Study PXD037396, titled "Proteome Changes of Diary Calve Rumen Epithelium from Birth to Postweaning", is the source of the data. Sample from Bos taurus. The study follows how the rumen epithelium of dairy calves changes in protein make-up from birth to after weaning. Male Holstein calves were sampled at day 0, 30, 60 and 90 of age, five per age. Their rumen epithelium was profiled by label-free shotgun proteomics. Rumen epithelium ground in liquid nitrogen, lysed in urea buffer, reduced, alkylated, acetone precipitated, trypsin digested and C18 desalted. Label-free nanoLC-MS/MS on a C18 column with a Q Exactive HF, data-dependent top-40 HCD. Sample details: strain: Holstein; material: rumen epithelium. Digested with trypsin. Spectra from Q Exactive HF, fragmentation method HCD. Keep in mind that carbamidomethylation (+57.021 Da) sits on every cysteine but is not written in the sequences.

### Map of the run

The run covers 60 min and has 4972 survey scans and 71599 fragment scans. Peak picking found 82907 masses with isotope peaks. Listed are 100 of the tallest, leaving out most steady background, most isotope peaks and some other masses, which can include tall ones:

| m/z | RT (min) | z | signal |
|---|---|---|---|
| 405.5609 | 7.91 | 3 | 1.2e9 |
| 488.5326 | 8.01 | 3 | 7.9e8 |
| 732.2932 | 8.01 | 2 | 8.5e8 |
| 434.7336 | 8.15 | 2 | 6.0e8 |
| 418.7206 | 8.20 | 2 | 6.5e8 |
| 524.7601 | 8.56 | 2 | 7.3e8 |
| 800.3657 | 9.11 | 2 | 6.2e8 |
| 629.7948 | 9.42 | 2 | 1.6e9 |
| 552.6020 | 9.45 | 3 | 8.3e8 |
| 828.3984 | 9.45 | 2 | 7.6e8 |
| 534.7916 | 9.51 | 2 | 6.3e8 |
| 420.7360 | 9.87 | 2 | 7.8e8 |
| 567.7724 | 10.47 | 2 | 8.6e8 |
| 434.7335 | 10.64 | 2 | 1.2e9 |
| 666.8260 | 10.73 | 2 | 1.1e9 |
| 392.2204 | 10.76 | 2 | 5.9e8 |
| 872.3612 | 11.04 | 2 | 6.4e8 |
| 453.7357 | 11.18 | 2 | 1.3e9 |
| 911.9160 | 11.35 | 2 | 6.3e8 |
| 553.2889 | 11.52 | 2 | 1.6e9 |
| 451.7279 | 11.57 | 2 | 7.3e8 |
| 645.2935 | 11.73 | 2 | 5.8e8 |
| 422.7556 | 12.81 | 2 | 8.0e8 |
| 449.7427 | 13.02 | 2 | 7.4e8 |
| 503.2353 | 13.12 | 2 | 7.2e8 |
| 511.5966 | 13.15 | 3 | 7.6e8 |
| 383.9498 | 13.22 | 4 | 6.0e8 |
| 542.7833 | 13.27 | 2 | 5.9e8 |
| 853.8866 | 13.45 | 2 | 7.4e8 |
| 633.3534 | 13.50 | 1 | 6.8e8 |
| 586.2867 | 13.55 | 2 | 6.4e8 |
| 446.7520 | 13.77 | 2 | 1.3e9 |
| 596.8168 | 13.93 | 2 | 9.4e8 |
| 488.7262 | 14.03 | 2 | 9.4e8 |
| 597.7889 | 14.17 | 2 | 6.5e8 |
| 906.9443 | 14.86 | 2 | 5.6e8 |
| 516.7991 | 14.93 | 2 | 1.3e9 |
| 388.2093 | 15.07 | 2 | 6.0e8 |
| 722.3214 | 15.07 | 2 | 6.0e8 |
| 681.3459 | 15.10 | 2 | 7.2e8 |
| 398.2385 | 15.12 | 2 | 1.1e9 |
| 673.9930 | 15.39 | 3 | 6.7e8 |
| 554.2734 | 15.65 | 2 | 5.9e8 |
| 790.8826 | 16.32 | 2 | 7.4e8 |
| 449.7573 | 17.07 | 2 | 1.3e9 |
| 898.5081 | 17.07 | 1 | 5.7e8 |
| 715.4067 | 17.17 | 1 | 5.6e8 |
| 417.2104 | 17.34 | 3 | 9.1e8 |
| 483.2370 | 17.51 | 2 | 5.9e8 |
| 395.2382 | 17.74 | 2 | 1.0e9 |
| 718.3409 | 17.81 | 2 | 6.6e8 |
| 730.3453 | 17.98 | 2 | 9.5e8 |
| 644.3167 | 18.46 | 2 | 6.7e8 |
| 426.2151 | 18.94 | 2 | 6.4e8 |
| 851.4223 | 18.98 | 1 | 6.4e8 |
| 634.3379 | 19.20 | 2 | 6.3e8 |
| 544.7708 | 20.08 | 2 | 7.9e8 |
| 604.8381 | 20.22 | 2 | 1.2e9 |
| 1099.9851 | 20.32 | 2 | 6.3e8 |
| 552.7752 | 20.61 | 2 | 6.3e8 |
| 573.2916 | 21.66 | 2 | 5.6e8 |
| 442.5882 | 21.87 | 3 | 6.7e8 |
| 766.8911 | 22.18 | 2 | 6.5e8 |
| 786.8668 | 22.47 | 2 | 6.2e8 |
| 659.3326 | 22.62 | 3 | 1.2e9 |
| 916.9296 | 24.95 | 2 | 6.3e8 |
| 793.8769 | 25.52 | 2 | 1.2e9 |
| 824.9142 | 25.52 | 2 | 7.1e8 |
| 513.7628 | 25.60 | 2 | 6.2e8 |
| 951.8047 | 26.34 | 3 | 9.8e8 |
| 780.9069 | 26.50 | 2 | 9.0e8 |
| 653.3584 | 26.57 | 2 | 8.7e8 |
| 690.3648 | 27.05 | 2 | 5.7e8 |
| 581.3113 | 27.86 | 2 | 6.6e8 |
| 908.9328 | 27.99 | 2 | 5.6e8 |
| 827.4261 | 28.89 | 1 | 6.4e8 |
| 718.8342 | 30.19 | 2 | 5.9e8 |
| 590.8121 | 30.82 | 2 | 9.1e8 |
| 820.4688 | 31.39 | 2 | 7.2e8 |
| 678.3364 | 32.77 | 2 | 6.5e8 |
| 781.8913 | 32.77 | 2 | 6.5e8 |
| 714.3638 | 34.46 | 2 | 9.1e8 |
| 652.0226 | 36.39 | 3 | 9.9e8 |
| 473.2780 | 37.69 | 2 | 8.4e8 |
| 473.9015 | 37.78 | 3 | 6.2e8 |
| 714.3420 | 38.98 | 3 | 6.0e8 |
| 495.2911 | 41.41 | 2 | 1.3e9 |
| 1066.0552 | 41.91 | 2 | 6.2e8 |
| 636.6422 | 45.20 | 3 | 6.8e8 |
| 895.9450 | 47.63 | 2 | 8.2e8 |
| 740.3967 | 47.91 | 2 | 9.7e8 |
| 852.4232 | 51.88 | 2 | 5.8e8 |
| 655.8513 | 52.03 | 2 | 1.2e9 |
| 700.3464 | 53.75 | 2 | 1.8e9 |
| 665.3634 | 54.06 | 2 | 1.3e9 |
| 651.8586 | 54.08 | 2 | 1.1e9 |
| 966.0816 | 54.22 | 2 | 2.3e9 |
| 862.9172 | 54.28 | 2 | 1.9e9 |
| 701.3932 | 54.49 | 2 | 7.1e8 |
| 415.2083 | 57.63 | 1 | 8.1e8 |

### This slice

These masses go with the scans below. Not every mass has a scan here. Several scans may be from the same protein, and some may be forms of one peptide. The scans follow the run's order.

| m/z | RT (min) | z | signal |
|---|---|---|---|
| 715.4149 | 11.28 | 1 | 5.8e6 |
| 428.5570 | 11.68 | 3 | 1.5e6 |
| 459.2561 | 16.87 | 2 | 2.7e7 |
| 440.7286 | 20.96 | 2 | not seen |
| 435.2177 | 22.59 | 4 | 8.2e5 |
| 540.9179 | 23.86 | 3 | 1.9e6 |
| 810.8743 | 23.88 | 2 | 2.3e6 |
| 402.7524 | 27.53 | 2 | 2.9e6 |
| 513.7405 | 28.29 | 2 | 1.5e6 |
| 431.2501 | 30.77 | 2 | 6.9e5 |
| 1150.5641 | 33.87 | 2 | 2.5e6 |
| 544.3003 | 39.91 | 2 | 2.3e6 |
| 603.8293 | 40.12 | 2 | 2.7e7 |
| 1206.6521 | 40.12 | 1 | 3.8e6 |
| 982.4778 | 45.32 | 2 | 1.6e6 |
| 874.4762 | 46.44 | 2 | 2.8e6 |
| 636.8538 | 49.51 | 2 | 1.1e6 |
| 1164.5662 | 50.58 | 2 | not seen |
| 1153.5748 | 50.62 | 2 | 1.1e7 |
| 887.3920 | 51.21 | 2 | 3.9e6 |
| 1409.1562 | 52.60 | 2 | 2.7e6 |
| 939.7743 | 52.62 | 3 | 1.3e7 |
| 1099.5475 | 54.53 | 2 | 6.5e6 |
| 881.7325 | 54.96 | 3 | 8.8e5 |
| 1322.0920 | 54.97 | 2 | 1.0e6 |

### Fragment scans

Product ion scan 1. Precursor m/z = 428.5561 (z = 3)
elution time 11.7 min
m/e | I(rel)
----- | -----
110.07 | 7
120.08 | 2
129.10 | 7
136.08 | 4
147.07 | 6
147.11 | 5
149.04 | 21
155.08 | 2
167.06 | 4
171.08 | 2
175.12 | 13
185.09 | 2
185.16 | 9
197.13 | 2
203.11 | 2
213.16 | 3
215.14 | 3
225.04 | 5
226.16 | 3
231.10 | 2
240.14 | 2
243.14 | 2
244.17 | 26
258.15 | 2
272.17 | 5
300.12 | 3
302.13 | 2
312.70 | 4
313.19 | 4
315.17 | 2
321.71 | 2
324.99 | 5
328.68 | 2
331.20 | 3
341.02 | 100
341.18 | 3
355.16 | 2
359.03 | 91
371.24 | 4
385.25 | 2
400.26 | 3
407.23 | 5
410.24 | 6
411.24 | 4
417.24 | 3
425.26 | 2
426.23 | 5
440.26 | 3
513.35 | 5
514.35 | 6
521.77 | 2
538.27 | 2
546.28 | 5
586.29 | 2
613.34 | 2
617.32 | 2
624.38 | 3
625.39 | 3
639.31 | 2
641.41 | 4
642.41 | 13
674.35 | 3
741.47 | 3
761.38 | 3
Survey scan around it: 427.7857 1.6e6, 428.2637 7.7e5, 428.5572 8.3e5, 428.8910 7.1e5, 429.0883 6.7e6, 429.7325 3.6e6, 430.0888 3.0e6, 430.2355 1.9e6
Peptide matches:
  KEPAPSGAELER - high
Annotated peaks: {"y1": 175.12, "y3": 417.24, "b4": 426.23, "y4": 546.28, "y5": 617.32, "y6": 674.35, "y7": 761.38}

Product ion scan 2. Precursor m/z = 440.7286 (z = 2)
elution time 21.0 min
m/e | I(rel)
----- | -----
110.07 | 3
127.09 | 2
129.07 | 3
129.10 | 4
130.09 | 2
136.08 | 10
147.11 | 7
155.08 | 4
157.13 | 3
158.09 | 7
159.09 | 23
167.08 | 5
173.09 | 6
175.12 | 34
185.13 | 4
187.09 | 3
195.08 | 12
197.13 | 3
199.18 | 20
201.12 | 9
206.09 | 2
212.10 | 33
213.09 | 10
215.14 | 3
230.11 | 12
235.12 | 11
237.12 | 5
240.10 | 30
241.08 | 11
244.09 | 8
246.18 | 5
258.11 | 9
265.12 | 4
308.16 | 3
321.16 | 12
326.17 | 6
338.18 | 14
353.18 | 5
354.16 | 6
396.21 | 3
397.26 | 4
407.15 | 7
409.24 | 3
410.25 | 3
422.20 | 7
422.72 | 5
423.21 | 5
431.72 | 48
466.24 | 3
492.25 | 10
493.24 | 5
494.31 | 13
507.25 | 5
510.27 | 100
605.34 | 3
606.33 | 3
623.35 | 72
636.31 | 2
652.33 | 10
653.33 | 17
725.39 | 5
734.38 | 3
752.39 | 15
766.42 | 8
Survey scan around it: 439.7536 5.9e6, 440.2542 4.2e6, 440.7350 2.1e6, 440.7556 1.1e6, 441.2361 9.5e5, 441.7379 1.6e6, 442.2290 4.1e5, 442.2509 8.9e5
Peptide matches:
  QEYTIAR - moderate
Annotated peaks: {"imm(Y)": 136.08, "y1-NH3": 158.09, "y1": 175.12, "a2": 230.11, "b2-H2O": 240.10, "b2-NH3": 241.08, "b2": 258.11, "prec-H2O 2+": 431.72, "y5-H2O": 605.34, "y5-NH3": 606.33, "y5": 623.35, "y6-H2O": 734.38, "y6": 752.39}

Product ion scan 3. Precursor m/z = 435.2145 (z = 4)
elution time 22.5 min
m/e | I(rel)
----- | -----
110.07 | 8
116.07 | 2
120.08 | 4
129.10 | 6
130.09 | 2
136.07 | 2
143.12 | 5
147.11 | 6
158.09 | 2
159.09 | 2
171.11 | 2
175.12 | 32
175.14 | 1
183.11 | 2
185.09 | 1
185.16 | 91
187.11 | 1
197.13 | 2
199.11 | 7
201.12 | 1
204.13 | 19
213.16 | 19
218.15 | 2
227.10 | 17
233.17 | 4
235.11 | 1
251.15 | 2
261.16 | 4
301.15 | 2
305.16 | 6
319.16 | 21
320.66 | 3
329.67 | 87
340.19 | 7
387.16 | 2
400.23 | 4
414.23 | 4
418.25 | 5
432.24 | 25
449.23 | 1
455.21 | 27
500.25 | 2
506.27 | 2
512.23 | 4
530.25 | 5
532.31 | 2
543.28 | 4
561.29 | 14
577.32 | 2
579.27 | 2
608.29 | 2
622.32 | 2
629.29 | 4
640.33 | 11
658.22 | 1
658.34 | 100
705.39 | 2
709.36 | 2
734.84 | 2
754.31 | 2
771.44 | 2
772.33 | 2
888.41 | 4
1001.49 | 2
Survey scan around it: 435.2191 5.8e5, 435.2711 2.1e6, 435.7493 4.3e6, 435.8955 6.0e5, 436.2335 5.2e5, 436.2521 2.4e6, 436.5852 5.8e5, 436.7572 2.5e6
Peptide matches:
  VAVDSQHLFEYHHR - high
Annotated peaks: {"imm(H)": 110.07, "imm(F)": 120.08, "imm(Y)": 136.07, "a2": 143.12, "y1-NH3": 158.09, "b2": 171.11, "y1": 175.12, "y3": 449.23, "y11 2+": 734.84, "y6": 888.41, "y7": 1001.49}

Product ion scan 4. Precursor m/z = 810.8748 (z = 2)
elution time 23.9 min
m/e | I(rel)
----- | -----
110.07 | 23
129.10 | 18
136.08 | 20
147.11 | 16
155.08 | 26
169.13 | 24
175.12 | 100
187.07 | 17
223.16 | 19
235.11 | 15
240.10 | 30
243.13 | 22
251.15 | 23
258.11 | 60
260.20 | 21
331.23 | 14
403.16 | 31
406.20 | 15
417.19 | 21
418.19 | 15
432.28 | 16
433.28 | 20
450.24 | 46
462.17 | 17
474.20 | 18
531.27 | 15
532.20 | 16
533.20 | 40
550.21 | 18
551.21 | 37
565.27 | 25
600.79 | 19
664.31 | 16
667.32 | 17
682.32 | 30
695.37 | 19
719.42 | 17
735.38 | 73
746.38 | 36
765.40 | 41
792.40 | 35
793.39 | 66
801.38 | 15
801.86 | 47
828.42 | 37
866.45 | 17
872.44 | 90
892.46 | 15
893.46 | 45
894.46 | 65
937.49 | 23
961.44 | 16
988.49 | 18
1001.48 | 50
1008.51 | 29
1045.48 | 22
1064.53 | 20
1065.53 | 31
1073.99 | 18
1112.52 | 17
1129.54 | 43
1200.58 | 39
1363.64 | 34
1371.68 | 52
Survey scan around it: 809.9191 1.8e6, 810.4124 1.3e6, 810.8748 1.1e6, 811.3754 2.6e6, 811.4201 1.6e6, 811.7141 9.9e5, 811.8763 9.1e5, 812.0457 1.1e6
Peptide matches:
  EQYAQEHGLDFQR - very high
Annotated peaks: {"imm(H)": 110.07, "imm(Y)": 136.08, "y1": 175.12, "b2-H2O": 240.10, "b2": 258.11, "b3-H2O": 403.16, "y3": 450.24, "b4-H2O": 474.20, "y4": 565.27, "y10 2+": 600.79, "y11 2+": 682.32, "y6": 735.38, "prec-H2O 2+": 801.86, "y7": 872.44, "y8": 1001.48, "y9-NH3": 1112.52, "y9": 1129.54, "y10": 1200.58, "y11": 1363.64}

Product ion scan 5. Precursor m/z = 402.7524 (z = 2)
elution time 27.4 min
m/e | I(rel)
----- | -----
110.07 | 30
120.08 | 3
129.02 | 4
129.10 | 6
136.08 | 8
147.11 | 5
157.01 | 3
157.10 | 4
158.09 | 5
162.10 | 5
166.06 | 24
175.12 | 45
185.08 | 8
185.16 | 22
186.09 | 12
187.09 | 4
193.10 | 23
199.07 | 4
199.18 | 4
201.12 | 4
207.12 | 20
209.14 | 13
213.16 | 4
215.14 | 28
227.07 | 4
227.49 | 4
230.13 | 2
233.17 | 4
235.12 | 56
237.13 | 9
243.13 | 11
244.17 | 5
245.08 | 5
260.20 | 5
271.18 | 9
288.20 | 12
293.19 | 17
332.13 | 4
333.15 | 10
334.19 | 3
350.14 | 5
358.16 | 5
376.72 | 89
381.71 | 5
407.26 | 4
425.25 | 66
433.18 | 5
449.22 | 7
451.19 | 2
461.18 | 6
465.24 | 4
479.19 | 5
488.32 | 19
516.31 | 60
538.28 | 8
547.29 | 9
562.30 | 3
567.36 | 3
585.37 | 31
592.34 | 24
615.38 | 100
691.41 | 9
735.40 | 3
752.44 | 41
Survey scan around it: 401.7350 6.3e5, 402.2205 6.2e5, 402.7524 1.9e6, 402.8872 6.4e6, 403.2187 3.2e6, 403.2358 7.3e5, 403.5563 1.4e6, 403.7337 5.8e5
Peptide matches:
  LVGQFIK - high
Annotated peaks: {"imm(F)": 120.08, "y1-H2O": 129.10, "y1": 147.11, "a2": 185.16, "b2": 213.16, "y2": 260.20, "y3": 407.26, "y5": 592.34, "y6": 691.41}

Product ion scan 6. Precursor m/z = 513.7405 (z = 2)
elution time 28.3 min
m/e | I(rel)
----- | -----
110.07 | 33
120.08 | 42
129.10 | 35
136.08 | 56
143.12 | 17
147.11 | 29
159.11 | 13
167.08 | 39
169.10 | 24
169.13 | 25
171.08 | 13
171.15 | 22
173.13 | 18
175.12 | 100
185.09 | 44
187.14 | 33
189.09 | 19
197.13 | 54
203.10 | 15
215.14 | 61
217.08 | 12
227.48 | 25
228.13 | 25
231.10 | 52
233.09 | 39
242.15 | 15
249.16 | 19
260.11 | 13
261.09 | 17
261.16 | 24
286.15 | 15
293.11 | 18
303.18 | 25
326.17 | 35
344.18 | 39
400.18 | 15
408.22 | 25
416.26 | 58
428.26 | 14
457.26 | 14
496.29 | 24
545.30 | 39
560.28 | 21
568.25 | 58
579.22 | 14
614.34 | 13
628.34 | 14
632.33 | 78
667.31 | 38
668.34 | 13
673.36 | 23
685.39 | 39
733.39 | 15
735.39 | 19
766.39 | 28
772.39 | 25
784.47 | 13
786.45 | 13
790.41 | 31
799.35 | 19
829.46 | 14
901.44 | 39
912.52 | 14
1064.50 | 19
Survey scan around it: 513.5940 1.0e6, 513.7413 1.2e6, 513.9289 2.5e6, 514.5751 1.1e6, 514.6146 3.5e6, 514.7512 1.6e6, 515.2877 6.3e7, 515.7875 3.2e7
Peptide matches:
  EMVVCFNK - very high
Annotated peaks: {"imm(F)": 120.08, "y1-H2O": 129.10, "y1": 147.11, "a2": 233.09, "b2": 261.09, "y2": 261.16, "y3": 408.22, "y4": 568.25, "y5": 667.31, "y6": 766.39}

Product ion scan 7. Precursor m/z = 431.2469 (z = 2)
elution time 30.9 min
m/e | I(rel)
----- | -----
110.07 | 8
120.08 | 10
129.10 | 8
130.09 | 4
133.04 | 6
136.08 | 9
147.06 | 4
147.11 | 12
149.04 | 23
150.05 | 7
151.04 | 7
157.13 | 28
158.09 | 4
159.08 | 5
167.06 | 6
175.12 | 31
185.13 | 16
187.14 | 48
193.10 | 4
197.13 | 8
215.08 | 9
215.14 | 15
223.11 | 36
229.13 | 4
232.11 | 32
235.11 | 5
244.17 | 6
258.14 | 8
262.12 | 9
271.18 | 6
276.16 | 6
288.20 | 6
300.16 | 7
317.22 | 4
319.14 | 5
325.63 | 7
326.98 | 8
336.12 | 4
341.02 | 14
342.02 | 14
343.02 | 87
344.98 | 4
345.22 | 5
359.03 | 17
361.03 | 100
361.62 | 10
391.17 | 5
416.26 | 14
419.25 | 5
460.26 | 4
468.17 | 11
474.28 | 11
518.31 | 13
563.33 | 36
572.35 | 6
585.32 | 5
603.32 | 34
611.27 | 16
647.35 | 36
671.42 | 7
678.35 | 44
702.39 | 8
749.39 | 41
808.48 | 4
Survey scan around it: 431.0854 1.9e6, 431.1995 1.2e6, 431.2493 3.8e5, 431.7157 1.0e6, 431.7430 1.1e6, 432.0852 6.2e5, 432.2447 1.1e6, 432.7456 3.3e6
Peptide matches:
  TLEVMIR - very high
Annotated peaks: {"y1-NH3": 158.09, "y1": 175.12, "a2": 187.14, "b2-H2O": 197.13, "b2": 215.14, "y2-NH3": 271.18, "y2": 288.20, "y3": 419.25, "y4": 518.31, "y5": 647.35}

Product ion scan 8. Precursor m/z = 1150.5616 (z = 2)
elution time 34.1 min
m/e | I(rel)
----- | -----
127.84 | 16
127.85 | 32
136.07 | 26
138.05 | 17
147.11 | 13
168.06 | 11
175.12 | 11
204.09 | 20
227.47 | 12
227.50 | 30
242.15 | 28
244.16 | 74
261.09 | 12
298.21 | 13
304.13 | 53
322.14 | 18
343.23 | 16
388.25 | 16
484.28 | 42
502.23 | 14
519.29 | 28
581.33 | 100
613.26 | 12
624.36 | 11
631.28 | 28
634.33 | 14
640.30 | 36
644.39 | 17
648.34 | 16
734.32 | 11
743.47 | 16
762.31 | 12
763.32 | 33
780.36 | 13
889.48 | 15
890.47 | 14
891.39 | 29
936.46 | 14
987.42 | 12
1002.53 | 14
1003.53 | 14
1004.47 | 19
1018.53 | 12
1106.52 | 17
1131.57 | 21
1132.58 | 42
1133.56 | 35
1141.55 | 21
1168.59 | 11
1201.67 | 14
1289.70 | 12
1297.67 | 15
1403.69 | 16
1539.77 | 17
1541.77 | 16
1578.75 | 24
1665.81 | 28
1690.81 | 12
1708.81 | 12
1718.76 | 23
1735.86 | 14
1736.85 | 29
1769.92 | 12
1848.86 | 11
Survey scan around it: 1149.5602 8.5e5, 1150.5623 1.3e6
Peptide matches:
  GTYIQASSSDSAQGSDVSLTVPK selected as M+2 - high
Annotated peaks: {"imm(Y)": 136.07, "y1": 147.11, "y2": 244.16, "b3-H2O": 304.13, "b3": 322.14, "y3": 343.23, "b6": 634.33, "y6": 644.39, "y7": 743.47, "y10": 1002.53, "y12": 1201.67, "y14": 1403.69, "y18": 1735.86, "y18 13C": 1736.85}

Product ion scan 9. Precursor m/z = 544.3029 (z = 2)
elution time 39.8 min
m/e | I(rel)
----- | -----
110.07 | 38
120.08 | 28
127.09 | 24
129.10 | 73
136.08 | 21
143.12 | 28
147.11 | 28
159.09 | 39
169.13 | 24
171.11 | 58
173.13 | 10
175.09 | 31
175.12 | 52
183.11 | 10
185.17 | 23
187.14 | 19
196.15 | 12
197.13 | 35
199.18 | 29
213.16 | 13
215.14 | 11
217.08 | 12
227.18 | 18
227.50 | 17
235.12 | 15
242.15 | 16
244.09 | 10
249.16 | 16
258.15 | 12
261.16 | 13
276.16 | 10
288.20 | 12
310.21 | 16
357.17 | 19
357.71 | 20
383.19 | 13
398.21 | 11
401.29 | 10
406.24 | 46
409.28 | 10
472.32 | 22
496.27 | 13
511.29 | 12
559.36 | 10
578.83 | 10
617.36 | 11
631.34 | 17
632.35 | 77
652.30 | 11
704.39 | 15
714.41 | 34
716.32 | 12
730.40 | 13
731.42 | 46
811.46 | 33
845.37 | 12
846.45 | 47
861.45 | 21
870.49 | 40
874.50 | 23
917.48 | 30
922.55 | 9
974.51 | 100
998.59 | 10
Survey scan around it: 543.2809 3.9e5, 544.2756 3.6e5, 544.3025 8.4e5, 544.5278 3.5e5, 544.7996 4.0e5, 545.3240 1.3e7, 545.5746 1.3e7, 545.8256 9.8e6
Peptide matches:
  LGADVCAILR - very high
Annotated peaks: {"a2": 143.12, "b2": 171.11, "y1": 175.12, "b3": 242.15, "int GAD": 244.09, "y2": 288.20, "b4": 357.17, "y3": 401.29, "y4": 472.32, "y5": 632.35, "y6-NH3": 714.41, "y6": 731.42, "y7": 846.45, "y8": 917.48, "y9": 974.51}

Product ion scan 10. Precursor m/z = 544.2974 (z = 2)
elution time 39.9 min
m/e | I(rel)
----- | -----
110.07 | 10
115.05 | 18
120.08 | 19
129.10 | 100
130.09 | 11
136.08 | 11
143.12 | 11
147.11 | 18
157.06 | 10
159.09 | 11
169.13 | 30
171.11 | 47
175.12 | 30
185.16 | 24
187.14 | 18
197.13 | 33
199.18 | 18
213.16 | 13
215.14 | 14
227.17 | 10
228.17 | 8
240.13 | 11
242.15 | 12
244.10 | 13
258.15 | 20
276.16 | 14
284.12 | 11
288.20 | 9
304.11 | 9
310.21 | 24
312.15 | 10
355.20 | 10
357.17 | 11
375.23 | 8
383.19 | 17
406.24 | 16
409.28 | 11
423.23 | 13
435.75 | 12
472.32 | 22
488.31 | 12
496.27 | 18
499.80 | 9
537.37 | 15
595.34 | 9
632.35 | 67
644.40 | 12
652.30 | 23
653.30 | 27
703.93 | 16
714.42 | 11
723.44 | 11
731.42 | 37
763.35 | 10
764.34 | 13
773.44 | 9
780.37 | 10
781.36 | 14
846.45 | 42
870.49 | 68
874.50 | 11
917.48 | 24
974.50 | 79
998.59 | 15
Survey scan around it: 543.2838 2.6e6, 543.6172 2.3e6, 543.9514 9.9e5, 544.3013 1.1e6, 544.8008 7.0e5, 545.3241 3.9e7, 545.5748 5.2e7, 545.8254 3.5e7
Same precursor as scan 9 and at about the same time. The peaks in common include scan 9's y1, y2, y4, y5, y6, y7, y8 and y9.
Peptide matches:
  LGADVCAILR - very high
Annotated peaks: {"a2": 143.12, "b2": 171.11, "y1": 175.12, "b3": 242.15, "y2": 288.20, "b4": 357.17, "y4": 472.32, "y5": 632.35, "y6": 731.42, "y7": 846.45, "y8": 917.48, "y9": 974.50}

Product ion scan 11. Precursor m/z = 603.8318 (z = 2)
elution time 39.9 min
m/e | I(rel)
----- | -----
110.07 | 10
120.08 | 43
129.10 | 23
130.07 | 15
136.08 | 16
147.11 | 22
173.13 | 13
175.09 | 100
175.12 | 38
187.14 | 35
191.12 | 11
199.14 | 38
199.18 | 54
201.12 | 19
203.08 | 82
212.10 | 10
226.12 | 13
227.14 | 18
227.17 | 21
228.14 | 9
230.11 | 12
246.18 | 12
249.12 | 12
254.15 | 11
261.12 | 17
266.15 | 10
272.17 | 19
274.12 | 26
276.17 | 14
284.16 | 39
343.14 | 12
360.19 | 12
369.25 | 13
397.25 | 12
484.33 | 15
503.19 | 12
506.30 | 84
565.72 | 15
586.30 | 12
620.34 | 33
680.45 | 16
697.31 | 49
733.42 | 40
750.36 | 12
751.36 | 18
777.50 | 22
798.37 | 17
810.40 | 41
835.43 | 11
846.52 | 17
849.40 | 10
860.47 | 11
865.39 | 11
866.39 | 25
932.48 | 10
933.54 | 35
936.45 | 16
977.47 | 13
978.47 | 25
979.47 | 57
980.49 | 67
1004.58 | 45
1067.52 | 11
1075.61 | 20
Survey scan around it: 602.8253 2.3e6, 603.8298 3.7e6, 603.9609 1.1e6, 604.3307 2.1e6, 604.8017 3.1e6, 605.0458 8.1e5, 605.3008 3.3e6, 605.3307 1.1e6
Peptide matches:
  MAASLLNPYVK - very high
Annotated peaks: {"y1-H2O": 129.10, "imm(Y)": 136.08, "y1": 147.11, "a2": 175.09, "b2": 203.08, "int AAS-H2O": 212.10, "int AAS": 230.11, "y2": 246.18, "b3": 274.12, "b4-H2O": 343.14, "int PYV": 360.19, "y4": 506.30, "y5": 620.34, "y6": 733.42, "y8": 933.54, "y9": 1004.58, "y10": 1075.61}

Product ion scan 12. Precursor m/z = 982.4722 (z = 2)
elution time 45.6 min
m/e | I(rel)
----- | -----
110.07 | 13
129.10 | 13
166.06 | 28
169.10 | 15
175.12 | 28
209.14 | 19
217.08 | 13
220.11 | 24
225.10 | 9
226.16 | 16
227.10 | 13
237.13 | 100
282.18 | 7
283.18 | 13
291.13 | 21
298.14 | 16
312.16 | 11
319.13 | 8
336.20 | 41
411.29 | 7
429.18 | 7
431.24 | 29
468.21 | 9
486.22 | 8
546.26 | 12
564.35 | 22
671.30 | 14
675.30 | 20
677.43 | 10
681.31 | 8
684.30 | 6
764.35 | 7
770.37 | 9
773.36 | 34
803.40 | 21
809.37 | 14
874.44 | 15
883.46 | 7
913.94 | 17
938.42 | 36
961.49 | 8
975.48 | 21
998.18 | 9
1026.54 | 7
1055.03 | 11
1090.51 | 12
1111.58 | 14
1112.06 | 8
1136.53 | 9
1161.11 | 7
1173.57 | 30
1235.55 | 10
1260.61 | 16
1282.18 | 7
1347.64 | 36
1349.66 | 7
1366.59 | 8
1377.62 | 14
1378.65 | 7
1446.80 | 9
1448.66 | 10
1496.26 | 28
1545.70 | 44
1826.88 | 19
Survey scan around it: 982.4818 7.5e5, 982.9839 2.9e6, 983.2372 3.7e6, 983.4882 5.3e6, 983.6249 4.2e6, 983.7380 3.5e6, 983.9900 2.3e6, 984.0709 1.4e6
Peptide matches:
  DTLSSISSPDLTSELGEGR - high
Annotated peaks: {"y1": 175.12, "b2": 217.08, "b3-H2O": 312.16, "b5-H2O": 486.22, "b8-H2O": 773.36, "y17 2+": 874.44, "y9": 961.49, "y11": 1173.57, "y12": 1260.61, "y13": 1347.64}
Probable second peptide in the scan: VHVSEEGAEPEAMLEVLGPKPALPAGTEDTAKEDAANR, 4+, precursor 982.98. Ions: b2 237.13, b3 336.20, y4 431.24, y5 546.26, y6 675.30, y7 803.40, b9 938.42, y9 975.48, y10 1090.51, b12 1235.55, b13 1366.59, y13 1377.62, y14 1448.66, y15 1545.70, y18 1826.88

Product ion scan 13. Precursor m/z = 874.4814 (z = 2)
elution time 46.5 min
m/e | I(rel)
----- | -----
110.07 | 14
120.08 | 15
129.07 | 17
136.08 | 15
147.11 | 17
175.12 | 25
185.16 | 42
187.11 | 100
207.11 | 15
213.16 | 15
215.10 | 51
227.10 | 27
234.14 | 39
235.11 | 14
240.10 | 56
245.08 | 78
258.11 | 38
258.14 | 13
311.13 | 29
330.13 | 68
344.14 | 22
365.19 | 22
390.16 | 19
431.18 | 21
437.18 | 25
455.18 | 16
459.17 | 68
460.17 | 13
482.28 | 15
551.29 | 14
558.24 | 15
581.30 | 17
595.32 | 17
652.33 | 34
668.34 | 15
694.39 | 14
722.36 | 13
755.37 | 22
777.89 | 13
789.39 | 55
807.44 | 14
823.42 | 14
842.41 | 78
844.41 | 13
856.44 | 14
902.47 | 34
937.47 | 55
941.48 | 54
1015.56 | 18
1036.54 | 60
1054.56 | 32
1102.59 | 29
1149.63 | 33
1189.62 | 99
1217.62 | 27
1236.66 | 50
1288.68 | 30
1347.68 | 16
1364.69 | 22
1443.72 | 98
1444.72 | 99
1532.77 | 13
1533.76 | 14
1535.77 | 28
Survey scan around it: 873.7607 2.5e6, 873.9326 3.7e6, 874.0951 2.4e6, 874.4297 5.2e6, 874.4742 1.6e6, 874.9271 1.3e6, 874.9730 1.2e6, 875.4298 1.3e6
Peptide matches:
  VIGNQSLVNELAYTAR - high
Annotated peaks: {"imm(Y)": 136.08, "y1": 175.12, "a2": 185.16, "b2": 213.16, "y5": 581.30, "y6": 694.39, "y8": 937.47, "y9": 1036.54, "b10": 1054.56, "y10": 1149.63, "y11": 1236.66, "y12-NH3": 1347.68, "y14": 1535.77}
Probable second peptide in the scan: DVDEVSSLLHTSVMSK, 2+, precursor 873.93. Ions: y1 147.11, b2 215.10, y2 234.14, b3 330.13, y3 365.19, b4 459.17, b5 558.24, y6 652.33, y7 789.39, y8 902.47, y9 1015.56, y10 1102.59, y11 1189.62, y12 1288.68

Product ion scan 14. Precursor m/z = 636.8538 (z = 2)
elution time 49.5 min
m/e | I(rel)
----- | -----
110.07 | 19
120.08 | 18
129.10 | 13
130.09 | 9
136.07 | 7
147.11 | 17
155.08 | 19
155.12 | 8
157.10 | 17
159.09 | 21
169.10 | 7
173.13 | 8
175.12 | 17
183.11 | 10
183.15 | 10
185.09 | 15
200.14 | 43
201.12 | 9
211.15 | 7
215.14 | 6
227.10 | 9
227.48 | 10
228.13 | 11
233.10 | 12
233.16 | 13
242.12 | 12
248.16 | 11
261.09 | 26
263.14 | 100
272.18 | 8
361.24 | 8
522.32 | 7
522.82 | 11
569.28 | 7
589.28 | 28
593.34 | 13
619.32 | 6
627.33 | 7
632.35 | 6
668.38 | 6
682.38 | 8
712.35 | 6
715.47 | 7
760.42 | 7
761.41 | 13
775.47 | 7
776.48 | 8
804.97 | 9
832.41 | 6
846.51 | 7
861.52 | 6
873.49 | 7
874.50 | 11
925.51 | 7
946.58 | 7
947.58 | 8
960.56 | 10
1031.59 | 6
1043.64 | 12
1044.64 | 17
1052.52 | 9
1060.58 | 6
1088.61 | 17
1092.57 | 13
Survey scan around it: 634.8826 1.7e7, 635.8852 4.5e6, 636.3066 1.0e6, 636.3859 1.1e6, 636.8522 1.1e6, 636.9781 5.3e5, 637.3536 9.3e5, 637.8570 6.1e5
Peptide matches:
  SPGANMLQILTK - very high
Annotated peaks: {"y1-H2O": 129.10, "y1-NH3": 130.09, "y1": 147.11, "a2": 157.10, "b2": 185.09, "b3": 242.12, "y2": 248.16, "y3": 361.24, "y11 2+": 593.34, "y6": 715.47, "y7": 846.51, "y8": 960.56, "y9": 1031.59, "y10": 1088.61}

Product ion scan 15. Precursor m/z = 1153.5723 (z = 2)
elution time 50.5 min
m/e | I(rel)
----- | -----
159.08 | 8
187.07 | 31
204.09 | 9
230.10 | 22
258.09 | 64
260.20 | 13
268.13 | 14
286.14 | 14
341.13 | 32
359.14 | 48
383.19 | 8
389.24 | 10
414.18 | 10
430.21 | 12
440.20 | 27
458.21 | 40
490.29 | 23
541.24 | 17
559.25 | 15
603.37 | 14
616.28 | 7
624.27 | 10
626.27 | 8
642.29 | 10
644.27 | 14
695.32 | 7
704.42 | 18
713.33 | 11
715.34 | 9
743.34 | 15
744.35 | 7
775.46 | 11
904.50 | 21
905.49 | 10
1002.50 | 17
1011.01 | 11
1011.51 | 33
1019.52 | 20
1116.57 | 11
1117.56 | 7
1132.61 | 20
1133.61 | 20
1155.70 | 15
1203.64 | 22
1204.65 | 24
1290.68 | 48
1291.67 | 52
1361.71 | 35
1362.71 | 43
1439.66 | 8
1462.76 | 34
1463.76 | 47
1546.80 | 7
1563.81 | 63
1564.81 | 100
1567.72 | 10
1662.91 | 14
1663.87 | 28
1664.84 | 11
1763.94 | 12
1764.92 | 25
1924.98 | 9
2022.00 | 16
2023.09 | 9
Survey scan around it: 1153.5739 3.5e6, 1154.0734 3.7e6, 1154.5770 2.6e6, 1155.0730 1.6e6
Peptide matches:
  GEVPCTVTTASALDEATLTELK - very high
Annotated peaks: {"a2": 159.08, "b2": 187.07, "y2": 260.20, "b3-H2O": 268.13, "b3": 286.14, "int PCT-H2O": 341.13, "int PCT": 359.14, "b4": 383.19, "y3": 389.24, "int VPCT": 458.21, "y4": 490.29, "int PCTVT": 559.25, "y5": 603.37, "a6": 616.28, "b6": 644.27, "y6": 704.42, "b7": 743.34, "y7": 775.46, "y8": 904.50, "y9-NH3": 1002.50, "y19 2+": 1011.01, "y9": 1019.52, "y10": 1132.61, "y10 13C": 1133.61, "y11": 1203.64, "y11 13C": 1204.65, "y12": 1290.68, "y12 13C": 1291.67, "y13": 1361.71, "y13 13C": 1362.71, "y14": 1462.76, "y14 13C": 1463.76, "y15": 1563.81, "y15 13C": 1564.81, "y17": 1763.94}

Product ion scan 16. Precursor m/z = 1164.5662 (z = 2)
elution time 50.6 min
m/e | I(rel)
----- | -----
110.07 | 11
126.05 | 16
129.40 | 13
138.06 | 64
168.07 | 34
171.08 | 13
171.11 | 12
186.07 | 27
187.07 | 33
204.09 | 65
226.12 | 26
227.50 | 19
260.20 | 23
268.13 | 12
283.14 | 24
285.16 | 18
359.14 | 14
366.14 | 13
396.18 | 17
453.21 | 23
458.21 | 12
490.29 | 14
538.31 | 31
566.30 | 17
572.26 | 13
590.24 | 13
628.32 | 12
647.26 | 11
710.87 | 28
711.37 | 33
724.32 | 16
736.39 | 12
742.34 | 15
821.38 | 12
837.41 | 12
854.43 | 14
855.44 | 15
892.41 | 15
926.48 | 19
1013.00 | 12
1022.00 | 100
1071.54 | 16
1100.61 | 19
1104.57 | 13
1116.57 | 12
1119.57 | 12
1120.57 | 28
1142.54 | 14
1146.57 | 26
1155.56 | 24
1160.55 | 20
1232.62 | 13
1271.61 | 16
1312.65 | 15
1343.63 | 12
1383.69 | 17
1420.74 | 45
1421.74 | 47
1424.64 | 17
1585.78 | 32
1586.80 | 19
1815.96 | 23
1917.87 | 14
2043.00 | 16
Peptide matches:
  GEVPCTVTTASALDEATLTELK and a sodium ion in place of a proton (+21.982 Da), position not fixed by the fragments - low
Annotated peaks: {"b2": 187.07, "y2": 260.20, "b3-H2O": 268.13, "int PCT": 359.14, "int VPCT": 458.21, "y4": 490.29, "y19-H2O 2+": 1013.00, "y19 2+": 1022.00, "y20 2+": 1071.54, "prec-H2O 2+": 1155.56, "y12": 1312.65, "y13": 1383.69, "b14": 1424.64, "y15": 1585.78, "y19": 2043.00}

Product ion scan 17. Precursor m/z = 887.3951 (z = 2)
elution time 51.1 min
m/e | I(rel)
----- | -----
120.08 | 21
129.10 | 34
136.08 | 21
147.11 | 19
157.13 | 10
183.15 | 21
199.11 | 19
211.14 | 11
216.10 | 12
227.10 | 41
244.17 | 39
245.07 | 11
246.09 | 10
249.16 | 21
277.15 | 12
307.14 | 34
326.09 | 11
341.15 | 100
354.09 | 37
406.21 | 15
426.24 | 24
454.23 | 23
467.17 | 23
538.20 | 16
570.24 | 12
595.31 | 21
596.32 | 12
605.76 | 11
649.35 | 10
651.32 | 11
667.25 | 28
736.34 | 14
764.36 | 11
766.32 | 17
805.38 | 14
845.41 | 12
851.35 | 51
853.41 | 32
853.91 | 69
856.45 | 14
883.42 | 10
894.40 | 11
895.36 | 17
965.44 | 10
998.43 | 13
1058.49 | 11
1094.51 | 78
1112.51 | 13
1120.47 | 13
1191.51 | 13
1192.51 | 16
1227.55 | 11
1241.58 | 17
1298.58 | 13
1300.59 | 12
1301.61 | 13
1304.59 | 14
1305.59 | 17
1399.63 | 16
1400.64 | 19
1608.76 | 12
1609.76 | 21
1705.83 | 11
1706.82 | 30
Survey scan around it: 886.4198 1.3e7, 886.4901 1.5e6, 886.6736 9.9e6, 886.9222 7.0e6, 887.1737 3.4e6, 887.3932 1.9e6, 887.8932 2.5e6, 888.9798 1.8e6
Peptide matches:
  ADMNTFPNFTFEDPK - high
Annotated peaks: {"imm(F)": 120.08, "y1-H2O": 129.10, "y1": 147.11, "y2": 244.17, "y6": 736.34, "y7": 883.42, "y9": 1094.51, "y10": 1241.58}

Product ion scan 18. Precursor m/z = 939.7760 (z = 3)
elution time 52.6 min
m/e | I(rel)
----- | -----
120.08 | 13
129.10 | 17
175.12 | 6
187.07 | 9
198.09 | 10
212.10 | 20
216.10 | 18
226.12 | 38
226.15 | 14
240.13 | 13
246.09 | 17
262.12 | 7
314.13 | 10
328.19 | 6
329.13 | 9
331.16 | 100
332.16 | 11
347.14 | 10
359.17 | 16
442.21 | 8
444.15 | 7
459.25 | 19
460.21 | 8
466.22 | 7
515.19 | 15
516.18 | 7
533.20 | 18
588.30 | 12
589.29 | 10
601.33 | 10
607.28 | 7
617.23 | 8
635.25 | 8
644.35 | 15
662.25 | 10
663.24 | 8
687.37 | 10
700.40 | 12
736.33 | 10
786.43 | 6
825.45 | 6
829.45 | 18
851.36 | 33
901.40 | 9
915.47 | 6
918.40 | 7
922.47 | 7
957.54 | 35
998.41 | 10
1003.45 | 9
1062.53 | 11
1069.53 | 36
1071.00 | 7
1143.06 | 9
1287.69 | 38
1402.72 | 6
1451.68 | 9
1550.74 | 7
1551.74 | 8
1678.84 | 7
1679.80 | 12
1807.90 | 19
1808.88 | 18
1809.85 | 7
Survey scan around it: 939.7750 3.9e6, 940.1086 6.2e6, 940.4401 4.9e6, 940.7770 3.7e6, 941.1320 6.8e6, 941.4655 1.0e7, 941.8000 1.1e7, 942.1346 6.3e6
Peptide matches:
  ADMNTFPNFTFEDPKFEVVEKPQS - very high
Annotated peaks: {"imm(F)": 120.08, "b2": 187.07, "int PN": 212.10, "y2-H2O": 216.10, "int PQ": 226.12, "int PK": 226.15, "int MN": 246.09, "int NF": 262.12, "y3-NH3": 314.13, "int EVV": 328.19, "int MNT-H2O": 329.13, "y3": 331.16, "int MNT": 347.14, "int FPN": 359.17, "y4": 459.25, "b5-H2O": 515.19, "b5-NH3": 516.18, "b5": 533.20, "y5": 588.30, "int PKFEV": 601.33, "int PNFTF": 607.28, "y11 2+": 644.35, "b6-H2O": 662.25, "b6-NH3": 663.24, "y6": 687.37, "int PKFEVV": 700.40, "int PNFTFE": 736.33, "y7": 786.43, "y8": 915.47, "y9": 1062.53, "y18 2+": 1069.53, "y19 2+": 1143.06, "y11": 1287.69, "y12": 1402.72, "y14": 1678.84}

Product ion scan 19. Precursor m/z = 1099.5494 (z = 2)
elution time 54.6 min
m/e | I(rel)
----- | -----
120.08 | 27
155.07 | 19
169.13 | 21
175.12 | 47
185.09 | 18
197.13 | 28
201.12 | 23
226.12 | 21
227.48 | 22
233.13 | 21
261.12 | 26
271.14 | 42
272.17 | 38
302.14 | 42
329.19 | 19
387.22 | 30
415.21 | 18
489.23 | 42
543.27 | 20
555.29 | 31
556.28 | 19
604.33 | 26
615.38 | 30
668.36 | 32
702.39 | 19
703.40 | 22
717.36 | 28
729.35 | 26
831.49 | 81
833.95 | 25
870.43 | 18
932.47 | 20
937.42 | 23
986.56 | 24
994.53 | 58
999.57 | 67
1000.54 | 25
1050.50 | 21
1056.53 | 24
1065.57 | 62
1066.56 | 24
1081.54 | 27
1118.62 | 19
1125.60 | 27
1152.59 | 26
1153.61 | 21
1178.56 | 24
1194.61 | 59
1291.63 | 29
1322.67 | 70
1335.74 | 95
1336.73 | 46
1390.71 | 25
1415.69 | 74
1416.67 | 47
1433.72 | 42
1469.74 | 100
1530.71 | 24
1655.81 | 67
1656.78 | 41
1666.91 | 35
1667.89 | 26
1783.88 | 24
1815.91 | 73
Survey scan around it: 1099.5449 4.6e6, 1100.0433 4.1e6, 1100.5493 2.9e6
Peptide matches:
  VSDIQWFQEAYGAVTQTVR - very high
Annotated peaks: {"imm(F)": 120.08, "y1": 175.12, "b3": 302.14, "a4": 387.22, "b4": 415.21, "b5": 543.27, "y5": 604.33, "y6": 703.40, "b6": 729.35, "y9": 994.53, "y10": 1065.57, "y11": 1194.61, "y12": 1322.67, "y13": 1469.74, "y14": 1655.81, "y15": 1783.88}

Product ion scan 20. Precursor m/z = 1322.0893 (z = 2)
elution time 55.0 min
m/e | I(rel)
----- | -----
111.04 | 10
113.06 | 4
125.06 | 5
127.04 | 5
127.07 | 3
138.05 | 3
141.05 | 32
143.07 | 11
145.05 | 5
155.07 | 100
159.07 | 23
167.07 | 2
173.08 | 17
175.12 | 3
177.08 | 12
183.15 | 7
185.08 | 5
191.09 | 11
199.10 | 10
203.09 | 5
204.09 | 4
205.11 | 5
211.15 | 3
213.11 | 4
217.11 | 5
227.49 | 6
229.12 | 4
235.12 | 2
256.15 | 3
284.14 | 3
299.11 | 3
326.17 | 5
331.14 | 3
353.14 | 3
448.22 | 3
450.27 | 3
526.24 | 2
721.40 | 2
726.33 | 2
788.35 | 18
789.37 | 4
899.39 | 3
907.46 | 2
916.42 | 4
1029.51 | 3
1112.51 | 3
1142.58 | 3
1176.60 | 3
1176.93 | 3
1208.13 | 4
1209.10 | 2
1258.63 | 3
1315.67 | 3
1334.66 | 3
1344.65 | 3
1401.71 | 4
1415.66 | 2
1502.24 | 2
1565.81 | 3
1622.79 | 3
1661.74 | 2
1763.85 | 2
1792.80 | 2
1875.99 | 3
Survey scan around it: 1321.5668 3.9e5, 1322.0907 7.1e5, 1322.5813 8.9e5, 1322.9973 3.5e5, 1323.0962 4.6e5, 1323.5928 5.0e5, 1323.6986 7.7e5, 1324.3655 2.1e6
Peptide matches:
  MFSSGIDLMDMASDLLQPAGDDSAR - high
Annotated peaks: {"y1": 175.12, "y4": 448.22, "y8": 788.35, "y9-NH3": 899.39, "y9": 916.42, "y10": 1029.51, "y11": 1142.58, "y13": 1344.65, "y14": 1415.66, "y16": 1661.74, "y17": 1792.80}

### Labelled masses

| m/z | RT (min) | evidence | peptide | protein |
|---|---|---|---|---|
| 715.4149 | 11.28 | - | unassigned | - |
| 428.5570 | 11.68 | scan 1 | KEPAPSGAELER | LMO7 |
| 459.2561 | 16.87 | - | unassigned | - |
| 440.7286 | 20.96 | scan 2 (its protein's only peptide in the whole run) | QEYTIAR (uncertain) | ROR2, if the peptide is right (rests on one peptide) |
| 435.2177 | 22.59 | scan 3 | VAVDSQHLFEYHHR | LGALS9 |
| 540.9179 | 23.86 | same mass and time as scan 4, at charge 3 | EQYAQEHGLDFQR | PMVK |
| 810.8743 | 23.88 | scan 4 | EQYAQEHGLDFQR | PMVK |
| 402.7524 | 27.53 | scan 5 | LVGQFIK | UPP1 |
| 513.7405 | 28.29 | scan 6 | EMVVCFNK | ECH1 |
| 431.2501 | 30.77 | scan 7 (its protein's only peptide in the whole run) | TLEVMIR | BoLA-DQA2 (rests on one peptide) |
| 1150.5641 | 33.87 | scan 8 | GTYIQASSSDSAQGSDVSLTVPK selected as M+2 | a variant or close relative of MHC class I antigen (A0A7U1GHM3) |
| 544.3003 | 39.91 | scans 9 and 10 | LGADVCAILR | PMVK |
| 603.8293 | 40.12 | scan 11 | MAASLLNPYVK | ATP5PO |
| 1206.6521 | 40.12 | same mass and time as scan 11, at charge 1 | MAASLLNPYVK | ATP5PO |
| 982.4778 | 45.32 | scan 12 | DTLSSISSPDLTSELGEGR | LMO7 |
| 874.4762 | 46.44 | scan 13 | VIGNQSLVNELAYTAR | ECH1 |
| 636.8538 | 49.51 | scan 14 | SPGANMLQILTK | TKFC |
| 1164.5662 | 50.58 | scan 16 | GEVPCTVTTASALDEATLTELK + a sodium ion in place of a proton (+21.982 Da) (site open) (only a guess) | ATP5PO, if the peptide is right |
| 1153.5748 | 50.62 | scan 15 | GEVPCTVTTASALDEATLTELK | ATP5PO |
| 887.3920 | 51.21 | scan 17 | ADMNTFPNFTFEDPK | ATP5PF |
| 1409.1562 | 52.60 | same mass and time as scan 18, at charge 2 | ADMNTFPNFTFEDPKFEVVEKPQS | ATP5PF |
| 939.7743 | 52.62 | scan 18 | ADMNTFPNFTFEDPKFEVVEKPQS | ATP5PF |
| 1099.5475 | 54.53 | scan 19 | VSDIQWFQEAYGAVTQTVR | PMVK |
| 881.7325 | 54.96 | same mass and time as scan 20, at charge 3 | MFSSGIDLMDMASDLLQPAGDDSAR | ECH1 |
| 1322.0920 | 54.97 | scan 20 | MFSSGIDLMDMASDLLQPAGDDSAR | ECH1 |

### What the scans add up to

- Scans 1 and 12: 2 peptides of LIM domain 7 (LMO7, A0A3Q1M7E1). These scans cover residues 1095-1113 and 1560-1571 of its 1781 residues.
- Scans 4, 9, 10 and 19: 3 peptides of Phosphomevalonate kinase (PMVK, Q2KIU2). These scans cover residues 33-42, 49-61 and 112-130 of its 192 residues.
- Scans 6, 13 and 20: 3 peptides of Delta(3,5)-Delta(2,4)-dienoyl-CoA isomerase, mitochondrial (ECH1, Q3T172). These scans cover residues 107-114, 132-156 and 234-249 of its 347 residues.
- Scans 11 and 15: 2 peptides of ATP synthase peripheral stalk subunit OSCP, mitochondrial (ATP5PO, P13621). These scans cover residues 74-84 and 137-158 of its 213 residues. Scan 16 may belong here too.
- Scans 17 and 18: 2 peptides of ATP synthase peripheral stalk subunit F6, mitochondrial (ATP5PF, P02721). These scans cover residues 85-108 of its 108 residues.